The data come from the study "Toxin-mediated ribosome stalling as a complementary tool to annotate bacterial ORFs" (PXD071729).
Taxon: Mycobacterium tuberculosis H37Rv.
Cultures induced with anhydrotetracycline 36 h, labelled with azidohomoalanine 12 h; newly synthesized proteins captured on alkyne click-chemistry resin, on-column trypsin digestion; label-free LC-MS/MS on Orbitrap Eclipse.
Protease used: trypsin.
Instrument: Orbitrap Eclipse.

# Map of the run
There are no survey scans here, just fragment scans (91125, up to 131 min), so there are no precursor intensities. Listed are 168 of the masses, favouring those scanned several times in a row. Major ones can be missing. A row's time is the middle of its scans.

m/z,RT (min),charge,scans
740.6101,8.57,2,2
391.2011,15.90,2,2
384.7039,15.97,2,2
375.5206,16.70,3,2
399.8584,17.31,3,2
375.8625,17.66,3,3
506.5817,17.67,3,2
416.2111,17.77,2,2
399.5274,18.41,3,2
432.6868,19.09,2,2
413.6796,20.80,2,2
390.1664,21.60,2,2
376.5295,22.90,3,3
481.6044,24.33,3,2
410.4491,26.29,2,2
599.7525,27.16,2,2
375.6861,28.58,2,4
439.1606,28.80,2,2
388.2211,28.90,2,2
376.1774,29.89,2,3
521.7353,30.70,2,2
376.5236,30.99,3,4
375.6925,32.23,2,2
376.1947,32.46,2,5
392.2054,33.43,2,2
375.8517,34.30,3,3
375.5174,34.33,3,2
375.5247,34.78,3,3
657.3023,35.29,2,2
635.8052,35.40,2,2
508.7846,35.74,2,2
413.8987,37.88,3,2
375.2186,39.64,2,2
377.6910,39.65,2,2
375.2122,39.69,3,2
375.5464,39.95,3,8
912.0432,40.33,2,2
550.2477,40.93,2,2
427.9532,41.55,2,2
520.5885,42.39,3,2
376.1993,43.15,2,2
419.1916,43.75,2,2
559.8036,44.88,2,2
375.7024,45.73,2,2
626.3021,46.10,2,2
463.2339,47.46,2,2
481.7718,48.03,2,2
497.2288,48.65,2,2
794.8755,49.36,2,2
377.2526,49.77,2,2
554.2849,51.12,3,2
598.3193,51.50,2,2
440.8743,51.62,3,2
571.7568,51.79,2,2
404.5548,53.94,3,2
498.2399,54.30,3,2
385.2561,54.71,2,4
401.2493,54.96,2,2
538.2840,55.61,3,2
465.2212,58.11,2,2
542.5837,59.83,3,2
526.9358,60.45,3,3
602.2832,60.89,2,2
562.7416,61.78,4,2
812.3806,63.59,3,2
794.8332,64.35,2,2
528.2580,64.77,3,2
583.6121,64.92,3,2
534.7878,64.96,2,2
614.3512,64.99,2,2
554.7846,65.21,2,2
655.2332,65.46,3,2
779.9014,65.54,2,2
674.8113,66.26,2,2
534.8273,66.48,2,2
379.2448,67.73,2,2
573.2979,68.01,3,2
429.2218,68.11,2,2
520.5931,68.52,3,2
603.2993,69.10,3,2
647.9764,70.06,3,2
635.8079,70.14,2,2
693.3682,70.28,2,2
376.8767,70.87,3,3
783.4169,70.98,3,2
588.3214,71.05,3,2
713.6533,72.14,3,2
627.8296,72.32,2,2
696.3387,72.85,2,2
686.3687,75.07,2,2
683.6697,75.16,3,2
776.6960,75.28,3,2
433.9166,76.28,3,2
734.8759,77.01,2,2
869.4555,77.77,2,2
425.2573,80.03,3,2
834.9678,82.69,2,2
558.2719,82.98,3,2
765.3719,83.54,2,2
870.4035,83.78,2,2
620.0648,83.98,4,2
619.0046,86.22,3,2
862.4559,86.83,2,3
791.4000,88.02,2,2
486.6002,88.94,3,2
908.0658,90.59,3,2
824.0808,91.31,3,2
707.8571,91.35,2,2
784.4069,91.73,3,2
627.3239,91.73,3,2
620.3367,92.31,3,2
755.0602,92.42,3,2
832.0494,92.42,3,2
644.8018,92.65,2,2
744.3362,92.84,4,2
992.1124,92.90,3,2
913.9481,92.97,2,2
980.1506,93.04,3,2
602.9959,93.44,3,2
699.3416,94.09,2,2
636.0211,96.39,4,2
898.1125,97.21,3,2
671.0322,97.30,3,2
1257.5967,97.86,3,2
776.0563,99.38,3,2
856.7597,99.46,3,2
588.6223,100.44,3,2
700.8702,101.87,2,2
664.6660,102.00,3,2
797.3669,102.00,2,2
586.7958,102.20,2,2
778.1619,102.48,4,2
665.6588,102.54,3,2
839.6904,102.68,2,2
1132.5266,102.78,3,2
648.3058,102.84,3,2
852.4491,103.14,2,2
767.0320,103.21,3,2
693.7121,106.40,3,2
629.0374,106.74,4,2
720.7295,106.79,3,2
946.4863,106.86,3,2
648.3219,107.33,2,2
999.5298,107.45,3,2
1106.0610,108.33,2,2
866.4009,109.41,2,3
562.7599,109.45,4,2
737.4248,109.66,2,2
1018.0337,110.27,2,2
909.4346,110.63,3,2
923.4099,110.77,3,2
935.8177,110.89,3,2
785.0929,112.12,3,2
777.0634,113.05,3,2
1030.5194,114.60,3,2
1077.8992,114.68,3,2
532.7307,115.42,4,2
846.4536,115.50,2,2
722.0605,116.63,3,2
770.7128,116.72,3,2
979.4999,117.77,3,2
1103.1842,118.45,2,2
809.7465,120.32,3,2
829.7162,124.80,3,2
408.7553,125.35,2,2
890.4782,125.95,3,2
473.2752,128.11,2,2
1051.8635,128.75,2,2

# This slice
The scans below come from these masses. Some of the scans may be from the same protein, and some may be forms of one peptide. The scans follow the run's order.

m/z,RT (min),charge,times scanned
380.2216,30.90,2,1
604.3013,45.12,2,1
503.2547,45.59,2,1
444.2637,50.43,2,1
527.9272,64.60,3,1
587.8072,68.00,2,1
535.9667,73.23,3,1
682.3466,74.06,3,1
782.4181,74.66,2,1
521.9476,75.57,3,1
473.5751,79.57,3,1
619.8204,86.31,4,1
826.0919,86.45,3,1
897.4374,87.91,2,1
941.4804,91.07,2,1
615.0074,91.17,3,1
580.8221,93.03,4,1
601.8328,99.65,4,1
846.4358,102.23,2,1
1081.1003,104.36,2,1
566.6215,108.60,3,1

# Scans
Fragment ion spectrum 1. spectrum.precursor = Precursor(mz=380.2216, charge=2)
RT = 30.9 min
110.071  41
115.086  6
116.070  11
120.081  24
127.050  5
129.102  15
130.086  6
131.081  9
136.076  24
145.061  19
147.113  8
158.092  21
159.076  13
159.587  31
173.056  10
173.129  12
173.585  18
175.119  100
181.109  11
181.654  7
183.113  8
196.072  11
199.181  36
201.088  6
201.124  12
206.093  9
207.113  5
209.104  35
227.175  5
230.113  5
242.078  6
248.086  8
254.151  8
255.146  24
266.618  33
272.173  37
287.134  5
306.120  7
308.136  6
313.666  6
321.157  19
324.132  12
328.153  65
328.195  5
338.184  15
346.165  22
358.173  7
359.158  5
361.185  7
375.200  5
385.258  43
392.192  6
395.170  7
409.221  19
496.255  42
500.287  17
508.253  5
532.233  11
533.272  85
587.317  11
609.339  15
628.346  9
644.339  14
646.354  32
Peak labels: 175.119 -> y1+, 375.200 -> y3+, 533.272 -> y5+, 646.354 -> y6+, 227.175 -> b2+, 158.092 -> y1-NH3+, 287.134 -> y2-NH3+, 358.173 -> y3-NH3+, 628.346 -> y6-H2O+, 199.181 -> a2+, 230.113 -> SAA internal, 359.158 -> SAAE internal
Assignment: ILSAAER
Probability: 95%
Protein: Probable glutamine-binding lipoprotein GlnH (GLNBP) (glnH, P96257)
Likely also present: HAHADLSAYR (3+, m/z 380.86): 209.104 -> b2+, 338.184 -> y2+, 346.165 -> b3+, 409.221 -> y3+, 496.255 -> y4+, 609.339 -> y5+

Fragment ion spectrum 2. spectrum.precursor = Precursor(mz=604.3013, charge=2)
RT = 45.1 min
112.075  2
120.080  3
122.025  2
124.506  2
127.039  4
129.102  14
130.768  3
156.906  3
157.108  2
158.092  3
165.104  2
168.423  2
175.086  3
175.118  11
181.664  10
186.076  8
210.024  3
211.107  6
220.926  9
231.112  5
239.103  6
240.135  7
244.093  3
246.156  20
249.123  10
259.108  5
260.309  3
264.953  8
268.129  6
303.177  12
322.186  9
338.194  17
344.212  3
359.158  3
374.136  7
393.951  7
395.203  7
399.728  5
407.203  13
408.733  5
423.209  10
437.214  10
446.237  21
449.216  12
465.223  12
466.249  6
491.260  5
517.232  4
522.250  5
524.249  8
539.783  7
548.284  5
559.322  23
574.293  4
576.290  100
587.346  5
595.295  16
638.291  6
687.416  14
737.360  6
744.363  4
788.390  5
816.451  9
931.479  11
Peak labels: 175.118 -> y1+, 246.156 -> y2+, 446.237 -> y4+, 559.322 -> y5+, 687.416 -> y6+, 344.212 -> y6++, 816.451 -> y7+, 408.733 -> y7++, 931.479 -> y8+, 466.249 -> y8++, 539.783 -> y9++, 157.108 -> y1-H2O+, 158.092 -> y1-NH3+, 399.728 -> y7-H2O++, 259.108 -> b2-H2O+, 374.136 -> b3-H2O+, 744.363 -> b6-H2O+, 249.123 -> a2+, 595.295 -> p-H2O++, 120.080 -> imm F
Assignment: EFDEKIAEAR
Probability: 99%
Protein: ATP-dependent Clp protease ATP-binding subunit ClpC1 (clpC1, P9WPC9)

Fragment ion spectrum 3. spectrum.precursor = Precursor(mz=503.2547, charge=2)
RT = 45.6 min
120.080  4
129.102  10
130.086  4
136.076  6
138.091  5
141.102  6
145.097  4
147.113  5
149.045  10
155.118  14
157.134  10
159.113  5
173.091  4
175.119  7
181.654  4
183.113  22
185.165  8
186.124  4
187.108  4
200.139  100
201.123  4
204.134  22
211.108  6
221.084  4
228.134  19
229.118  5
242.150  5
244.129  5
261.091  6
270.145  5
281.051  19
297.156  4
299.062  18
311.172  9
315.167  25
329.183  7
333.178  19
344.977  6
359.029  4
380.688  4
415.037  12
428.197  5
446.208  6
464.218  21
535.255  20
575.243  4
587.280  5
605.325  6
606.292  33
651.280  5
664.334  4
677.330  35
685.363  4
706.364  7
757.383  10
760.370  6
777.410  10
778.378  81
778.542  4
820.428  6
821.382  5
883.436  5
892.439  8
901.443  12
Peak labels: 147.113 -> y1+, 204.134 -> y2+, 333.178 -> y3+, 464.218 -> y4+, 535.255 -> y5+, 606.292 -> y6+, 677.330 -> y7+, 778.378 -> y8+, 228.134 -> b2+, 329.183 -> b3+, 129.102 -> y1-H2O+, 130.086 -> y1-NH3+, 186.124 -> y2-H2O+, 187.108 -> y2-NH3+, 315.167 -> y3-H2O+, 446.208 -> y4-H2O+, 760.370 -> y8-H2O+, 380.688 -> y8-H2O++, 211.108 -> b2-NH3+, 311.172 -> b3-H2O+, 200.139 -> a2+, 145.097 -> TA-CO internal, 173.091 -> TA internal, 244.129 -> TAA internal, 261.091 -> ME internal
Assignment: NLTAAAMEGK
Probability: 99%
Protein: ATP-dependent Clp protease ATP-binding subunit ClpC1 (clpC1, P9WPC9)

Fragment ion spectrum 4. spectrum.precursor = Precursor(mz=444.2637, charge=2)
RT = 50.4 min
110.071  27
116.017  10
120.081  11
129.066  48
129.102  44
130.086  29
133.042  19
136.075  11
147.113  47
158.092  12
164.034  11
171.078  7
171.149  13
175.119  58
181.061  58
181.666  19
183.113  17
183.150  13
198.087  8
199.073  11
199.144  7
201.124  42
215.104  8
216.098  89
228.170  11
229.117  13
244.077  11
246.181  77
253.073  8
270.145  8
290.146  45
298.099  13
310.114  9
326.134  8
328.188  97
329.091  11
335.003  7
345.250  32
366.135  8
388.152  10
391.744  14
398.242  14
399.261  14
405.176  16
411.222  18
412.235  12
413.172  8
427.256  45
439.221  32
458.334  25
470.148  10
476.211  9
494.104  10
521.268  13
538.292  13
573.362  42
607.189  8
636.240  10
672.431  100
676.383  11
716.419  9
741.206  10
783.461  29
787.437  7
Peak labels: 147.113 -> y1+, 246.181 -> y2+, 345.250 -> y3+, 458.334 -> y4+, 573.362 -> y5+, 672.431 -> y6+, 216.098 -> b2+, 129.102 -> y1-H2O+, 130.086 -> y1-NH3+, 228.170 -> y2-H2O+, 783.461 -> y7-NH3+, 391.744 -> y7-H2O++, 198.087 -> b2-H2O+, 199.073 -> b2-NH3+, 328.188 -> VDI internal, 427.256 -> VDIV internal
Assignment: SQVDIVVK
Probability: 99%
Protein: Probable glutamine-binding lipoprotein GlnH (GLNBP) (glnH, P96257)

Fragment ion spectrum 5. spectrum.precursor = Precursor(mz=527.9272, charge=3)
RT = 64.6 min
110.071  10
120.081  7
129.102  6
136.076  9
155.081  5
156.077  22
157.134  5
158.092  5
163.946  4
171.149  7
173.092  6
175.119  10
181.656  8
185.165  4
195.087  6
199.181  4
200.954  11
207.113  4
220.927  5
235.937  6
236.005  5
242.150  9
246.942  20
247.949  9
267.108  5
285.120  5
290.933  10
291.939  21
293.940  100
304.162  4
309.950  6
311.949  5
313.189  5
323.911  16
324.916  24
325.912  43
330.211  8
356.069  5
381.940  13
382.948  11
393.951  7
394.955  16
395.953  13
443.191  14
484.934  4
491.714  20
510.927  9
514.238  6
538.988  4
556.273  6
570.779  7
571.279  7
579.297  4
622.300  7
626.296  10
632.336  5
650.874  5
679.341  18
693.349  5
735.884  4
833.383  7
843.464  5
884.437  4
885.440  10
Peak labels: 156.077 -> y1+, 285.120 -> y2+, 443.191 -> y4+, 556.273 -> y5+, 833.383 -> y7+, 514.238 -> y9++, 570.779 -> y10++, 267.108 -> y2-H2O+, 626.296 -> y11-NH3++, 173.092 -> a2+, 110.071 -> imm H, 136.076 -> imm Y, 571.279 -> y10++ isotope
Assignment: EALQLGHNYIGTEH
Probability: 99%
Protein: ATP-dependent Clp protease ATP-binding subunit ClpC1 (clpC1, P9WPC9)

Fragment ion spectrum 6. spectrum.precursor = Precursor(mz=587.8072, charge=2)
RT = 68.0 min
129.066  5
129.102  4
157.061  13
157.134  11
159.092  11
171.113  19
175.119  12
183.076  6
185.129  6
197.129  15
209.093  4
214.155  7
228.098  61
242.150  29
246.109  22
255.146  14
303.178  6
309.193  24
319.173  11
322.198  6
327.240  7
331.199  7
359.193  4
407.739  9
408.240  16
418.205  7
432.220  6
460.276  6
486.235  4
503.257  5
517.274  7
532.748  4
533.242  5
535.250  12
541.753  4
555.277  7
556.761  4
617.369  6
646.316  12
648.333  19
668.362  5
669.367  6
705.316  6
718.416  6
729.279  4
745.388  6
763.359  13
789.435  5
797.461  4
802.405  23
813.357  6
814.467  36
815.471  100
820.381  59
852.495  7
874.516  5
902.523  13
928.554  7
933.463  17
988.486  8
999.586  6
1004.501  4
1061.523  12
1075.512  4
Peak labels: 175.119 -> y1+, 319.173 -> y3+, 535.250 -> y5+, 648.333 -> y6+, 763.359 -> y7+, 820.381 -> y8+, 933.463 -> y9+, 1004.501 -> y10+, 1061.523 -> y11+, 171.113 -> b2+, 242.150 -> b3+, 214.155 -> a3+
Assignment: LGALGDLTDSGR
Probability: 99%
Protein: Bifunctional oligoribonuclease and PAP phosphatase NrnA (nrnA, P71615)
Likely also present: VSWGVEVGGER (2+, m/z 587.80): 418.205 -> y4+, 517.274 -> y5+, 646.316 -> y6+, 745.388 -> y7+, 802.405 -> y8+, 988.486 -> y9+, 1075.512 -> y10+

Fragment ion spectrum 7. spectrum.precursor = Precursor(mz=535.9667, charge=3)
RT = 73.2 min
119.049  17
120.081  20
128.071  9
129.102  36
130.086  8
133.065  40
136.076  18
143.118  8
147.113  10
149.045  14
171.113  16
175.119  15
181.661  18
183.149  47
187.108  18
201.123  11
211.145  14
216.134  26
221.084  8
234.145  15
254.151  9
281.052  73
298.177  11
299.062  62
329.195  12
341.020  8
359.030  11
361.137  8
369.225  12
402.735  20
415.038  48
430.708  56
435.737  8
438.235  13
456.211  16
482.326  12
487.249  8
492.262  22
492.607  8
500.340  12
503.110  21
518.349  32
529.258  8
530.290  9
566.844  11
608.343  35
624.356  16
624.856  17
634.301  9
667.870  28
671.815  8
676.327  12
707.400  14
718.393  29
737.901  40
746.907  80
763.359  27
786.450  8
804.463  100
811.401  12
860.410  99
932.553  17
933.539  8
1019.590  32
Peak labels: 147.113 -> y1+, 234.145 -> y2+, 438.235 -> y4+, 608.343 -> y6+, 804.463 -> y8+, 402.735 -> y8++, 932.553 -> y9+, 1019.590 -> y10+, 566.844 -> y11++, 624.356 -> y12++, 667.870 -> y13++, 718.393 -> y14++, 746.907 -> y15++, 171.113 -> b2+, 129.102 -> y1-H2O+, 130.086 -> y1-NH3+, 216.134 -> y2-H2O+, 786.450 -> y8-H2O+, 737.901 -> y15-H2O++, 254.151 -> b3-H2O+, 456.211 -> b5-H2O+, 143.118 -> a2+, 530.290 -> p-NH3+++, 361.137 -> GTSD internal, 120.081 -> imm F, 624.856 -> y12++ isotope
Assignment: LGTSDISKPVGLGFSK
Probability: 99%
Protein: ATP-dependent Clp protease ATP-binding subunit ClpC1 (clpC1, P9WPC9)

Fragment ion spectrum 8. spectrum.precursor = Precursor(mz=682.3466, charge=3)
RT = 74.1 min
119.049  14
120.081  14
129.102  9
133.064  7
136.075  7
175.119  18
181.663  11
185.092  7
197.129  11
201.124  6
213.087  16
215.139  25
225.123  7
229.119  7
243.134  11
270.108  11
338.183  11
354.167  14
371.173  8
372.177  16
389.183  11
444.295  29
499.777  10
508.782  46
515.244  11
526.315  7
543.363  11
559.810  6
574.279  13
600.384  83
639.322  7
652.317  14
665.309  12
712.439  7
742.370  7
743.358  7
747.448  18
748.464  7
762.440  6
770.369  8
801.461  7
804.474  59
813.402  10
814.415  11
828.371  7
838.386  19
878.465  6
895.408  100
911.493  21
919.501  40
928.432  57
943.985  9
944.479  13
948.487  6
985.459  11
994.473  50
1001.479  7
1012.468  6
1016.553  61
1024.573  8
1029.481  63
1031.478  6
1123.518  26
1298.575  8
Peak labels: 175.119 -> y1+, 444.295 -> y4+, 543.363 -> y5+, 600.384 -> y6+, 747.448 -> y7+, 804.474 -> y8+, 919.501 -> y9+, 1016.553 -> y10+, 508.782 -> y10++, 878.465 -> y17++, 943.985 -> y18++, 574.279 -> b5+, 742.370 -> b7+, 813.402 -> b8+, 928.432 -> b9+, 1029.481 -> b10+, 515.244 -> b10++, 1298.575 -> b13+, 499.777 -> y10-H2O++, 828.371 -> b17-NH3++, 1001.479 -> a10+, 185.092 -> PD-CO internal, 213.087 -> PD internal, 270.108 -> PDG internal, 120.081 -> imm F, 944.479 -> y18++ isotope
Assignment: ASMQRPAADTPDGFGVAVVR
Probability: 99%
Protein: Protein Rv3753c (Rv3753c, O69720)
Likely also present: ELEVGGEYQWR (2+, m/z 683.33): 243.134 -> b2+, 372.177 -> b3+, 652.317 -> y4+, 838.386 -> y6+, 895.408 -> y7+, 994.473 -> y8+, 1123.518 -> y9+

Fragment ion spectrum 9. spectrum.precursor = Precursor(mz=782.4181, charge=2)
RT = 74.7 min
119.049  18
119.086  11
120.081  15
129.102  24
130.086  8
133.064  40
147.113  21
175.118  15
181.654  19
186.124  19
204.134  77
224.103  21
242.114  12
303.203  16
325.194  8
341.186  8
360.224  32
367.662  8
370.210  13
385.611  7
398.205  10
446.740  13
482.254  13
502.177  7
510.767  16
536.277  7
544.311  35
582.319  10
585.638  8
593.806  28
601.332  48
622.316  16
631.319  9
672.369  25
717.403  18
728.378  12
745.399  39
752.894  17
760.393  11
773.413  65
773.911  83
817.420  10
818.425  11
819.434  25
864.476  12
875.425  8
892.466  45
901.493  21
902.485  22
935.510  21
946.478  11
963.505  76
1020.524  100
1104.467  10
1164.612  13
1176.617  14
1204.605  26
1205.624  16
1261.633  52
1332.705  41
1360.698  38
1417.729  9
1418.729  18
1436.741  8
Peak labels: 147.113 -> y1+, 204.134 -> y2+, 303.203 -> y3+, 360.224 -> y4+, 544.311 -> y6+, 601.332 -> y7+, 672.369 -> y8+, 819.434 -> y9+, 745.399 -> b7+, 892.466 -> b8+, 446.740 -> b8++, 963.505 -> b9+, 482.254 -> b9++, 1020.524 -> b10+, 510.767 -> b10++, 1204.605 -> b12+, 1261.633 -> b13+, 631.319 -> b13++, 1360.698 -> b14+, 1417.729 -> b15+, 129.102 -> y1-H2O+, 130.086 -> y1-NH3+, 186.124 -> y2-H2O+, 1205.624 -> y13-H2O+, 728.378 -> b7-NH3+, 946.478 -> b9-NH3+, 593.806 -> b12-H2O++, 622.316 -> b13-H2O++, 717.403 -> a7+, 864.476 -> a8+, 935.510 -> a9+, 1176.617 -> a12+, 1332.705 -> a14+, 773.413 -> p-H2O++, 773.911 -> p-NH3++, 224.103 -> PSG-H2O internal, 242.114 -> PSG internal, 398.205 -> PSGVG internal, 120.081 -> imm F
Assignment: RPSGSFIFAGPSGVGK
Probability: 99%
Protein: ATP-dependent Clp protease ATP-binding subunit ClpC1 (clpC1, P9WPC9)

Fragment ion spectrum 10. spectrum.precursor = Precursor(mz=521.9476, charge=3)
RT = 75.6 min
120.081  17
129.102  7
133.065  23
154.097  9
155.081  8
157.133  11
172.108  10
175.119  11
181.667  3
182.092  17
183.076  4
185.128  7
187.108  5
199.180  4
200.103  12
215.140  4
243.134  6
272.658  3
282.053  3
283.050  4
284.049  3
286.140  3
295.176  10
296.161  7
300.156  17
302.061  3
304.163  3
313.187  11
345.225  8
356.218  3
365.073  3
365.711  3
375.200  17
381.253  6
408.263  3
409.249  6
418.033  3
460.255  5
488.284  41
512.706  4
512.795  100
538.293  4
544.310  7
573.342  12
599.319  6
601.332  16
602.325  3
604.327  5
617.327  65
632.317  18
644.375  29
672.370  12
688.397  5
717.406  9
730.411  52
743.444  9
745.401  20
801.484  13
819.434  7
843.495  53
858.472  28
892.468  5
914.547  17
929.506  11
The same neutral mass as scan 9, in a different charge state. Recurring here: that scan's b7+, b8+, y6+, y7+, y8+ and y9+.
Peak labels: 544.310 -> y6+, 272.658 -> y6++, 601.332 -> y7+, 672.370 -> y8+, 819.434 -> y9+, 632.317 -> b6+, 745.401 -> b7+, 892.468 -> b8+, 129.102 -> y1-H2O+, 187.108 -> y2-NH3+, 717.406 -> a7+, 120.081 -> imm F
Assignment: RPSGSFIFAGPSGVGK
Probability: 90%
Protein: ATP-dependent Clp protease ATP-binding subunit ClpC1 (clpC1, P9WPC9)
Likely also present: LADVALDIGR (2+, m/z 521.80): 175.119 -> y1+, 185.128 -> b2+, 300.156 -> b3+, 345.225 -> y3+, 460.255 -> y4+, 644.375 -> y6+, 743.444 -> y7+, 858.472 -> y8+, 929.506 -> y9+

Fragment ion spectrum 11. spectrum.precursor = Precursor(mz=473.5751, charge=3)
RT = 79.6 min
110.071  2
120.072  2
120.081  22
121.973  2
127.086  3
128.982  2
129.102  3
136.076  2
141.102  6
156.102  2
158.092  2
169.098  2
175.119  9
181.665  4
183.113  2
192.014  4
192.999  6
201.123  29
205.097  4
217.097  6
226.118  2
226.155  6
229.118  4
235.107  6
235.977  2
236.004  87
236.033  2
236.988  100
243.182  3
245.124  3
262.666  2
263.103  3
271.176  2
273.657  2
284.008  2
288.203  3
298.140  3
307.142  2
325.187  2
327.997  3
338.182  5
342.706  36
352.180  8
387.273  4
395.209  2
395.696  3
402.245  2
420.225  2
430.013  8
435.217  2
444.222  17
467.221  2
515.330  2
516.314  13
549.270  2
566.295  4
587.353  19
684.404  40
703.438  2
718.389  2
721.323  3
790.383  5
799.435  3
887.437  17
Peak labels: 175.119 -> y1+, 338.182 -> y2+, 467.221 -> y3+, 566.295 -> y4+, 352.180 -> y5++, 790.383 -> y6+, 395.696 -> y6++, 887.437 -> y7+, 444.222 -> y7++, 229.118 -> b2+, 158.092 -> y1-NH3+, 549.270 -> y4-NH3+, 435.217 -> y7-H2O++, 201.123 -> a2+, 110.071 -> imm H, 120.081 -> imm F, 136.076 -> imm Y
Assignment: DIFGVPSHVEYR
Probability: 99%
Protein: Probable glutamine-binding lipoprotein GlnH (GLNBP) (glnH, P96257)

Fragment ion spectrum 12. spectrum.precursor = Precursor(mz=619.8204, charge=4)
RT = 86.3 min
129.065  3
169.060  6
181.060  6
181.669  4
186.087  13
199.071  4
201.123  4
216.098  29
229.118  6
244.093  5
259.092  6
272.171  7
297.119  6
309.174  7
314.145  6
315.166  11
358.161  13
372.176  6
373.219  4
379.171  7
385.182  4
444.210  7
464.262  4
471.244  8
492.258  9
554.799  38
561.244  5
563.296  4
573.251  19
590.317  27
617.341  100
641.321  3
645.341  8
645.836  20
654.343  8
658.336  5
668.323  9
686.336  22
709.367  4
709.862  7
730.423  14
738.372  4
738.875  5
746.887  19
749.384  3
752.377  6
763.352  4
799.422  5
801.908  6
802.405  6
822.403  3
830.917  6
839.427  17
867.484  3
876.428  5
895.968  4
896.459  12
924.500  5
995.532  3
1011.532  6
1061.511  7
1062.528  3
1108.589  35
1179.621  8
Peak labels: 272.171 -> y2+, 373.219 -> y3+, 617.341 -> y5+, 309.174 -> y5++, 730.423 -> y6+, 867.484 -> y7+, 924.500 -> y8+, 1011.532 -> y9+, 1108.589 -> y10+, 554.799 -> y10++, 1179.621 -> y11+, 590.317 -> y11++, 654.343 -> y12++, 746.887 -> y14++, 839.427 -> y16++, 895.968 -> y17++, 216.098 -> b2+, 315.166 -> b3+, 444.210 -> b4+, 573.251 -> b5+, 686.336 -> b6+, 799.422 -> b7+, 645.341 -> y12-H2O++, 645.836 -> y12-NH3++, 709.367 -> y13-H2O++, 709.862 -> y13-NH3++, 738.372 -> y14-NH3++, 801.908 -> y15-H2O++, 802.405 -> y15-NH3++, 830.917 -> y16-NH3++, 199.071 -> b2-NH3+, 668.323 -> b6-H2O+, 658.336 -> a6+, 186.087 -> GQ internal, 201.123 -> VE-CO internal, 229.118 -> VE internal, 259.092 -> EE internal, 314.145 -> QGQ internal, 358.161 -> VEE internal, 372.176 -> EEI internal, 379.171 -> PSGH internal, 385.182 -> GQQA internal, 471.244 -> VEEI internal, 492.258 -> PSGHI internal, 738.875 -> y14-NH3++ isotope
Assignment: SQVEEIIGQGQQAPSGHIPFTPR
Probability: 99%
Protein: ATP-dependent Clp protease ATP-binding subunit ClpC1 (clpC1, P9WPC9)

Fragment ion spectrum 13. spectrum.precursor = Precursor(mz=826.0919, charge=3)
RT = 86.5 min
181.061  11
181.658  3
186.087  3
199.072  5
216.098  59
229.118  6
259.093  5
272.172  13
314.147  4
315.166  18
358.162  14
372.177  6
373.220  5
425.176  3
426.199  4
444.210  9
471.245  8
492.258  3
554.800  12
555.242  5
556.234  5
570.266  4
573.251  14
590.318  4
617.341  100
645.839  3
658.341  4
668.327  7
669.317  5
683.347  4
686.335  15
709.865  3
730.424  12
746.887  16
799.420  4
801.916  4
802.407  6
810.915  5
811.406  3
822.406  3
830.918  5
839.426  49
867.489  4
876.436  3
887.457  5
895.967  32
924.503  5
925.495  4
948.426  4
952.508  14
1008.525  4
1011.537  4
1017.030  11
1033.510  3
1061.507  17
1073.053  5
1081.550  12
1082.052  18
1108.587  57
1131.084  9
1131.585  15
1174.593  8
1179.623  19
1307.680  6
The same neutral mass as scan 12, in a different charge state and at about the same time. Shared peaks include that scan's y9+, y10+, y10++, y11+, y11++, y14++, y16++ and y17++.
Peak labels: 272.172 -> y2+, 373.220 -> y3+, 617.341 -> y5+, 730.424 -> y6+, 867.489 -> y7+, 924.503 -> y8+, 1011.537 -> y9+, 1108.587 -> y10+, 554.800 -> y10++, 1179.623 -> y11+, 590.318 -> y11++, 1307.680 -> y12+, 746.887 -> y14++, 810.915 -> y15++, 839.426 -> y16++, 895.967 -> y17++, 952.508 -> y18++, 1017.030 -> y19++, 1081.550 -> y20++, 1131.084 -> y21++, 216.098 -> b2+, 315.166 -> b3+, 444.210 -> b4+, 573.251 -> b5+, 686.335 -> b6+, 799.420 -> b7+, 645.839 -> y12-NH3++, 709.865 -> y13-NH3++, 801.916 -> y15-H2O++, 802.407 -> y15-NH3++, 830.918 -> y16-NH3++, 887.457 -> y17-NH3++, 1008.525 -> y19-NH3++, 199.072 -> b2-NH3+, 426.199 -> b4-H2O+, 555.242 -> b5-H2O+, 668.327 -> b6-H2O+, 658.341 -> a6+, 186.087 -> GQ internal, 229.118 -> VE internal, 259.093 -> EE internal, 314.147 -> QGQ internal, 358.162 -> VEE internal, 372.177 -> EEI internal, 471.245 -> VEEI internal, 492.258 -> PSGHI internal, 1082.052 -> y20++ isotope, 1131.585 -> y21++ isotope
Assignment: SQVEEIIGQGQQAPSGHIPFTPR
Probability: 99%
Protein: ATP-dependent Clp protease ATP-binding subunit ClpC1 (clpC1, P9WPC9)

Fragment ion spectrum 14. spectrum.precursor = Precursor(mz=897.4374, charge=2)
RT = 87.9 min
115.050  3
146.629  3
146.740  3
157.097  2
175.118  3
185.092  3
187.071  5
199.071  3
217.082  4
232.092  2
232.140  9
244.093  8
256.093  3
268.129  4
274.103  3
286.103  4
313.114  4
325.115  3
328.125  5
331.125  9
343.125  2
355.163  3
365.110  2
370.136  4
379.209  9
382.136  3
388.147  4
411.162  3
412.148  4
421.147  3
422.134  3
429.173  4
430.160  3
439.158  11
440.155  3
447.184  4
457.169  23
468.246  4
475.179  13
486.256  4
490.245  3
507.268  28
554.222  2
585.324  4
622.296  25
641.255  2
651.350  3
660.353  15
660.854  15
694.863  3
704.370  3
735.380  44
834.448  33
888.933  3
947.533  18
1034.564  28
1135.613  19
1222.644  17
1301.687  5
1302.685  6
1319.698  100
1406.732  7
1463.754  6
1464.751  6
Peak labels: 175.118 -> y1+, 232.140 -> y2+, 379.209 -> y3+, 507.268 -> y4+, 622.296 -> y5+, 735.380 -> y6+, 834.448 -> y7+, 947.533 -> y8+, 1034.564 -> y9+, 1135.613 -> y10+, 1222.644 -> y11+, 1319.698 -> y12+, 660.353 -> y12++, 1406.732 -> y13+, 1463.754 -> y14+, 115.050 -> b2+, 244.093 -> b3+, 331.125 -> b4+, 388.147 -> b5+, 475.179 -> b6+, 490.245 -> y4-NH3+, 1301.687 -> y12-H2O+, 651.350 -> y12-H2O++, 694.863 -> y13-H2O++, 313.114 -> b4-H2O+, 370.136 -> b5-H2O+, 457.169 -> b6-H2O+, 554.222 -> b7-H2O+, 641.255 -> b8-H2O+, 447.184 -> a6+, 888.933 -> p-NH3++, 157.097 -> SP-CO internal, 185.092 -> SP internal, 187.071 -> GE internal, 199.071 -> ES-H2O internal, 217.082 -> ES internal, 232.092 -> SGS internal, 256.093 -> GES-H2O internal, 274.103 -> GES internal, 486.256 -> PSTSL internal, 585.324 -> PSTSLV internal, 660.854 -> y12++ isotope, 1302.685 -> y12-H2O+ isotope, 1464.751 -> y14+ isotope
Assignment: GGESGSPSTSLVLDQFGR
Probability: 99%
Protein: ATP-dependent Clp protease ATP-binding subunit ClpC1 (clpC1, P9WPC9)

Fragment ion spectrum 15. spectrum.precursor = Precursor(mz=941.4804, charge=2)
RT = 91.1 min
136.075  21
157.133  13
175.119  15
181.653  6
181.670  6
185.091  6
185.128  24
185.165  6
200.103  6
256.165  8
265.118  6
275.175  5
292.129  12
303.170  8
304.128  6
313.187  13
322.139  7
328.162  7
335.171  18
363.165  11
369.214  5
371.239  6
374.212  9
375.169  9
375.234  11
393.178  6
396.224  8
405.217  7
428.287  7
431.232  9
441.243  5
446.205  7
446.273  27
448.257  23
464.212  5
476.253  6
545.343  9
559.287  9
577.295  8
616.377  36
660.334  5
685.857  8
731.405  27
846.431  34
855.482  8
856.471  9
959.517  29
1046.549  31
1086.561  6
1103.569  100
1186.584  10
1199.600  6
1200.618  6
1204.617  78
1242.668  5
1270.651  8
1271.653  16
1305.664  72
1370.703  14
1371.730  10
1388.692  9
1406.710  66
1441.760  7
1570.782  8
Peak labels: 175.119 -> y1+, 375.234 -> y3+, 446.273 -> y4+, 545.343 -> y5+, 616.377 -> y6+, 731.405 -> y7+, 846.431 -> y8+, 959.517 -> y9+, 1046.549 -> y10+, 1103.569 -> y11+, 1204.617 -> y12+, 1305.664 -> y13+, 1406.710 -> y14+, 185.128 -> b2+, 256.165 -> b3+, 313.187 -> b4+, 476.253 -> b5+, 577.295 -> b6+, 1388.692 -> y14-H2O+, 559.287 -> b6-H2O+, 660.334 -> b7-H2O+, 157.133 -> a2+, 448.257 -> a5+, 200.103 -> AAG internal, 265.118 -> YT internal, 292.129 -> AGY internal, 304.128 -> GYT-H2O internal, 322.139 -> GYT internal, 363.165 -> AAGY internal, 393.178 -> AGYT internal, 136.075 -> imm Y
Assignment: LAAGYTTTGSIDDAVASLR
Probability: 99%
Protein: Bifunctional oligoribonuclease and PAP phosphatase NrnA (nrnA, P71615)

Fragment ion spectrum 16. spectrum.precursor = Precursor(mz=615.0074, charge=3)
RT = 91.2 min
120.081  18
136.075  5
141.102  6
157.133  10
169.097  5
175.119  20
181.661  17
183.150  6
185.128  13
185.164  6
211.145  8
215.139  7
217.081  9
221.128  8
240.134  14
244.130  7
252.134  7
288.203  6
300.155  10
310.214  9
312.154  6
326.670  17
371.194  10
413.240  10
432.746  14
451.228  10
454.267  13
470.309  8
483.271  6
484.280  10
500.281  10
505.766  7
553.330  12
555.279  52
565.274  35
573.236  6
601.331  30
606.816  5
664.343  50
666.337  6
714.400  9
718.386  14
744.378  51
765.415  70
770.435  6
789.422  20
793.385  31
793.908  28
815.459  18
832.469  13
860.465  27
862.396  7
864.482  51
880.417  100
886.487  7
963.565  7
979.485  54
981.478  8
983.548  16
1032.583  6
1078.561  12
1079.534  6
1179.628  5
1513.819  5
Peak labels: 175.119 -> y1+, 288.203 -> y2+, 601.331 -> y5+, 815.459 -> y7+, 886.487 -> y8+, 983.548 -> y9+, 484.280 -> b4+, 718.386 -> b6+, 789.422 -> b7+, 860.465 -> b8+, 244.130 -> y4-NH3++, 483.271 -> y9-H2O++, 120.081 -> b2-NH3++, 505.766 -> b10-H2O++, 832.469 -> a8+
Assignment: RVEVSFAAPATLPESLR
Probability: 99%
Protein: Bifunctional oligoribonuclease and PAP phosphatase NrnA (nrnA, P71615)
Likely also present: KDPDVPLVVSEVNFER (3+, m/z 614.99): 451.228 -> y3+, 555.279 -> b5+, 565.274 -> y4+, 664.343 -> y5+, 765.415 -> b7+, 793.385 -> y6+, 864.482 -> b8+, 880.417 -> y7+, 979.485 -> y8+, 1179.628 -> b11+

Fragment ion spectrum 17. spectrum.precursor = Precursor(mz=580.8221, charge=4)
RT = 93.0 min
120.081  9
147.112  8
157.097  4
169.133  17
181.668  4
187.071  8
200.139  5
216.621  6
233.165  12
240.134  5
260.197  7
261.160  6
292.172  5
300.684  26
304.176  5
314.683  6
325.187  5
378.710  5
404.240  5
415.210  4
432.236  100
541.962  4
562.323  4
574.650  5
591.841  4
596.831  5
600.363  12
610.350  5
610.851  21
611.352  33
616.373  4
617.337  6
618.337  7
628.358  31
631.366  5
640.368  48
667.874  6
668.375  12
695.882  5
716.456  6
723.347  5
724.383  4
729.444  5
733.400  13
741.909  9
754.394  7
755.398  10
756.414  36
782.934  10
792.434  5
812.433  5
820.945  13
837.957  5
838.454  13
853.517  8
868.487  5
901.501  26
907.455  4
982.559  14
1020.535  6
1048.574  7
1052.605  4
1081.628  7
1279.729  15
Peak labels: 147.112 -> y1+, 260.197 -> y2+, 716.456 -> y6+, 853.517 -> y7+, 982.559 -> y8+, 1081.628 -> y9+, 591.841 -> y10++, 1279.729 -> y11+, 640.368 -> y11++, 733.400 -> y13++, 782.934 -> y14++, 304.176 -> b2+, 432.236 -> b3+, 216.621 -> b3++, 628.358 -> b5+, 314.683 -> b5++, 756.414 -> b6+, 378.710 -> b6++, 631.366 -> y11-H2O++, 695.882 -> y12-H2O++, 837.957 -> y15-H2O++, 415.210 -> b3-NH3+, 610.350 -> b5-H2O+, 838.454 -> b7-NH3+, 404.240 -> a3+, 600.363 -> a5+, 157.097 -> VG internal, 187.071 -> GE internal, 325.187 -> QPV internal, 120.081 -> imm F
Assignment: RFQPVQVGEPTVEHTIEILK
Probability: 99%
Protein: ATP-dependent Clp protease ATP-binding subunit ClpC1 (clpC1, P9WPC9)

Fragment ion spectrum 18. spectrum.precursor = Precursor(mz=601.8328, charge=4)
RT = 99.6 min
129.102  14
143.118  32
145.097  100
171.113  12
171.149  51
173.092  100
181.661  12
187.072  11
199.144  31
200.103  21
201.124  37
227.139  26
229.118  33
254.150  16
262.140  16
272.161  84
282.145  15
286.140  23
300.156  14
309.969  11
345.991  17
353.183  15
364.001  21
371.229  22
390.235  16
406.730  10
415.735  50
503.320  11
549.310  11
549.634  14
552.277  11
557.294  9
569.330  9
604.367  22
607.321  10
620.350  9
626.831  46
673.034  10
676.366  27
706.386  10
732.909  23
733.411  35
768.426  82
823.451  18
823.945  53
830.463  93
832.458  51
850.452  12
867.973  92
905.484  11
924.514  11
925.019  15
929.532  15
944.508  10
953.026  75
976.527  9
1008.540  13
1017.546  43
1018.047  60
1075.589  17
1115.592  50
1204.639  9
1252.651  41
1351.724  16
Peak labels: 262.140 -> y2+, 390.235 -> y3+, 503.320 -> y4+, 604.367 -> y5+, 733.411 -> y6+, 830.463 -> y7+, 415.735 -> y7++, 929.532 -> y8+, 1115.592 -> y10+, 1252.651 -> y11+, 626.831 -> y11++, 1351.724 -> y12+, 676.366 -> y12++, 732.909 -> y13++, 768.426 -> y14++, 832.458 -> y15++, 867.973 -> y16++, 924.514 -> y17++, 953.026 -> y18++, 1017.546 -> y19++, 173.092 -> b2+, 272.161 -> b3+, 371.229 -> b4+, 557.294 -> b6+, 129.102 -> y1-H2O+, 406.730 -> y7-H2O++, 823.451 -> y15-H2O++, 823.945 -> y15-NH3++, 944.508 -> y18-NH3++, 1008.540 -> y19-H2O++, 254.150 -> b3-H2O+, 145.097 -> a2+, 143.118 -> AV-CO internal, 171.113 -> AV internal, 171.149 -> VV-CO internal, 187.072 -> EG internal, 199.144 -> VV internal, 200.103 -> AQ internal, 201.124 -> VE-CO internal, 229.118 -> VE internal, 282.145 -> EGL-H2O internal, 286.140 -> VEG internal, 300.156 -> EGL internal, 569.330 -> PETLK internal, 925.019 -> y17++ isotope, 1018.047 -> y19++ isotope
Assignment: TAVVEGLAQAIVHGEVPETLKDK
Probability: 99%
Protein: ATP-dependent Clp protease ATP-binding subunit ClpC1 (clpC1, P9WPC9)

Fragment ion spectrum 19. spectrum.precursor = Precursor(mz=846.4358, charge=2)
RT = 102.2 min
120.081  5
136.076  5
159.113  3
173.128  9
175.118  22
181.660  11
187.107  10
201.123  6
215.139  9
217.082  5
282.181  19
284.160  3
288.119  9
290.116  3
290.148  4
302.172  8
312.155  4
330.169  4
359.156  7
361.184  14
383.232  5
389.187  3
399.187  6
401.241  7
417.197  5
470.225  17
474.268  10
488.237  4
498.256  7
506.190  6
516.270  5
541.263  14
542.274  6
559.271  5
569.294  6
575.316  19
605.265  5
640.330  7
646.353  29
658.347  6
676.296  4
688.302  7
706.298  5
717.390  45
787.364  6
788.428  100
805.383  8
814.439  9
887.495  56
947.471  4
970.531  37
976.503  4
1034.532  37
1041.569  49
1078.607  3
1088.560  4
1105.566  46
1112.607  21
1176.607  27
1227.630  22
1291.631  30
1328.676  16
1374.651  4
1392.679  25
Peak labels: 175.118 -> y1+, 290.148 -> y2+, 361.184 -> y3+, 474.268 -> y4+, 575.316 -> y5+, 646.353 -> y6+, 717.390 -> y7+, 788.428 -> y8+, 887.495 -> y9+, 1034.532 -> y10+, 1105.566 -> y11+, 1176.607 -> y12+, 1291.631 -> y13+, 1392.679 -> y14+, 187.107 -> b2+, 401.241 -> b4+, 516.270 -> b5+, 658.347 -> b7+, 805.383 -> b8+, 970.531 -> y10-CH4SO+, 1041.569 -> y11-CH4SO+, 1112.607 -> y12-CH4SO+, 1227.630 -> y13-CH4SO+, 1328.676 -> y14-CH4SO+, 282.181 -> b3-H2O+, 383.232 -> b4-H2O+, 498.256 -> b5-H2O+, 569.294 -> b6-H2O+, 640.330 -> b7-H2O+, 787.364 -> b8-H2O+, 159.113 -> a2+, 814.439 -> p-CH4SO++, 173.128 -> SI-CO internal, 201.123 -> SI internal, 215.139 -> IT internal, 217.082 -> TD internal, 284.160 -> SIT-H2O internal, 288.119 -> TDA internal, 290.116 -> AAM[Oxidation] internal, 302.172 -> SIT internal, 312.155 -> ITD-H2O internal, 330.169 -> ITD internal, 359.156 -> TDAA internal, 389.187 -> AAM[Oxidation]V internal, 417.197 -> SITD internal
Assignment: VSITDAAM[Oxidation]VAAATLADR
Probability: 99%
Protein: ATP-dependent Clp protease ATP-binding subunit ClpC1 (clpC1, P9WPC9)

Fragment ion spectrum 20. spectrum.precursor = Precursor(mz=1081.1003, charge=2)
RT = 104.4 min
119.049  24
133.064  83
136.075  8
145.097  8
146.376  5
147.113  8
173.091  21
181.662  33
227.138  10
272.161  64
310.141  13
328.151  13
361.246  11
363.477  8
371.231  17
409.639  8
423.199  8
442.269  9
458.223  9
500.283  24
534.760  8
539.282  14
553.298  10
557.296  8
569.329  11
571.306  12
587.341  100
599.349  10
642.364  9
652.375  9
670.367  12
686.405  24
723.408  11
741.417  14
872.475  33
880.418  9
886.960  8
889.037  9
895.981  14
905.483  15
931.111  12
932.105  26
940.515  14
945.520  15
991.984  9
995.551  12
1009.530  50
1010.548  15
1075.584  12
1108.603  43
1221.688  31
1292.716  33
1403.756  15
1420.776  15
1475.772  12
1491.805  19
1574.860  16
Relative to scan 18, this peptide measures about 243.12 Da lighter. Shared peaks include scan 18's b2+, b3+, b4+ and b6+. Moved by the same mass: scan 18's y5+ to 361.246 (y3+ here), y7+ to 587.341 (y5+ here), y8+ to 686.405 (y6+ here), y10+ to 872.475 (y8+ here), y11+ to 1009.530 (y9+ here).
Peak labels: 147.113 -> y1+, 361.246 -> y3+, 587.341 -> y5+, 686.405 -> y6+, 872.475 -> y8+, 1009.530 -> y9+, 1108.603 -> y10+, 1221.688 -> y11+, 1292.716 -> y12+, 1420.776 -> y13+, 1491.805 -> y14+, 895.981 -> y17++, 945.520 -> y18++, 173.091 -> b2+, 272.161 -> b3+, 371.231 -> b4+, 557.296 -> b6+, 670.367 -> b7+, 741.417 -> b8+, 940.515 -> b10+, 1475.772 -> b15+, 1574.860 -> b16+, 569.329 -> y5-H2O+, 1403.756 -> y13-NH3+, 539.282 -> b6-H2O+, 652.375 -> b7-H2O+, 723.408 -> b8-H2O+, 145.097 -> a2+, 310.141 -> PET-H2O internal, 328.151 -> PET internal, 423.199 -> VHGE internal
Assignment: TAVVEGLAQAIVHGEVPETLK
Probability: 99%
Protein: ATP-dependent Clp protease ATP-binding subunit ClpC1 (clpC1, P9WPC9)

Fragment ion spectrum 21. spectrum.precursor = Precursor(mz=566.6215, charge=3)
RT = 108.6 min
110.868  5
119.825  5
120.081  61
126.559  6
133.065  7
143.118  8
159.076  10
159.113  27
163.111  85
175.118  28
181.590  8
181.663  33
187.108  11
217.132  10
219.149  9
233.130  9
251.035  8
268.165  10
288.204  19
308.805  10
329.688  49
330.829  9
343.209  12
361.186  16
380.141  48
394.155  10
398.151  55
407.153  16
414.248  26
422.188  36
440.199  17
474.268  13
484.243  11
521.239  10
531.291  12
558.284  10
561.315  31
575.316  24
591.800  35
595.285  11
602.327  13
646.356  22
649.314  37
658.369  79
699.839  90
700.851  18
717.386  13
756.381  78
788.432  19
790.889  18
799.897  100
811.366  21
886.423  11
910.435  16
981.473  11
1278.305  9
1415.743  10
Relative to scan 19, this peptide measures about 5.99 Da heavier. Recurring here: that scan's b2+, y1+, y3+, y4+, y5+, y6+, y7+ and y8+. Moved by the same mass: scan 19's b8+ to 811.366.
Peak labels: 175.118 -> y1+, 361.186 -> y3+, 474.268 -> y4+, 575.316 -> y5+, 646.356 -> y6+, 717.386 -> y7+, 788.432 -> y8+, 649.314 -> y13++, 699.839 -> y14++, 756.381 -> y15++, 799.897 -> y16++, 187.108 -> b2+, 811.366 -> b8+, 910.435 -> b9+, 981.473 -> b10+, 558.284 -> y5-NH3+, 790.889 -> y16-H2O++, 159.113 -> a2+
Assignment: VSITDAAMVAAATLADR + a sodium ion in place of a proton (+21.982 Da) (site open)
Probability: 90%
Protein: ATP-dependent Clp protease ATP-binding subunit ClpC1 (clpC1, P9WPC9)

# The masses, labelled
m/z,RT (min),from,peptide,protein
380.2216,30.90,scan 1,ILSAAER,glnH
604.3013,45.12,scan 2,EFDEKIAEAR,clpC1
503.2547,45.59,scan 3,NLTAAAMEGK,clpC1
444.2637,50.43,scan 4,SQVDIVVK,glnH
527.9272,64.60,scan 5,EALQLGHNYIGTEH,clpC1
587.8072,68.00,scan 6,LGALGDLTDSGR,nrnA
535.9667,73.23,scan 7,LGTSDISKPVGLGFSK,clpC1
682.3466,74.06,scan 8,ASMQRPAADTPDGFGVAVVR,Rv3753c
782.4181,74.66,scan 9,RPSGSFIFAGPSGVGK,clpC1
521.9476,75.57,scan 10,RPSGSFIFAGPSGVGK,clpC1
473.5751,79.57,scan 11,DIFGVPSHVEYR,glnH
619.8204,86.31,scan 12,SQVEEIIGQGQQAPSGHIPFTPR,clpC1
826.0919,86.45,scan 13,SQVEEIIGQGQQAPSGHIPFTPR,clpC1
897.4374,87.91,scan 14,GGESGSPSTSLVLDQFGR,clpC1
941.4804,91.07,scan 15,LAAGYTTTGSIDDAVASLR,nrnA
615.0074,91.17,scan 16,RVEVSFAAPATLPESLR,nrnA
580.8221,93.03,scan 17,RFQPVQVGEPTVEHTIEILK,clpC1
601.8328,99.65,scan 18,TAVVEGLAQAIVHGEVPETLKDK,clpC1
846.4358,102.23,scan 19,VSITDAAM[Oxidation]VAAATLADR,clpC1
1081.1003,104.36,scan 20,TAVVEGLAQAIVHGEVPETLK,clpC1
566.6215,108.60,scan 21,VSITDAAMVAAATLADR with a sodium ion in place of a proton (+21.982 Da); the site is not settled,clpC1

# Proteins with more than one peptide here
- Scans 1, 4 and 11: 3 peptides of Probable glutamine-binding lipoprotein GlnH (GLNBP) (glnH, P96257). These scans cover residues 129-147 and 154-161 of its 328 residues.
- Scans 2, 3, 5, 7, 9, 10, 12, 13, 14, 17, 18, 19, 20 and 21: 11 peptides of ATP-dependent Clp protease ATP-binding subunit ClpC1 (clpC1, P9WPC9). These scans cover residues 61-83, 94-107, 159-186, 223-245, 341-360, 372-388, 423-432, 544-559 and 668-683 of its 848 residues.
- Scans 6, 15 and 16: 3 peptides of Bifunctional oligoribonuclease and PAP phosphatase NrnA (nrnA, P71615). These scans cover residues 65-81, 113-124 and 314-332 of its 336 residues.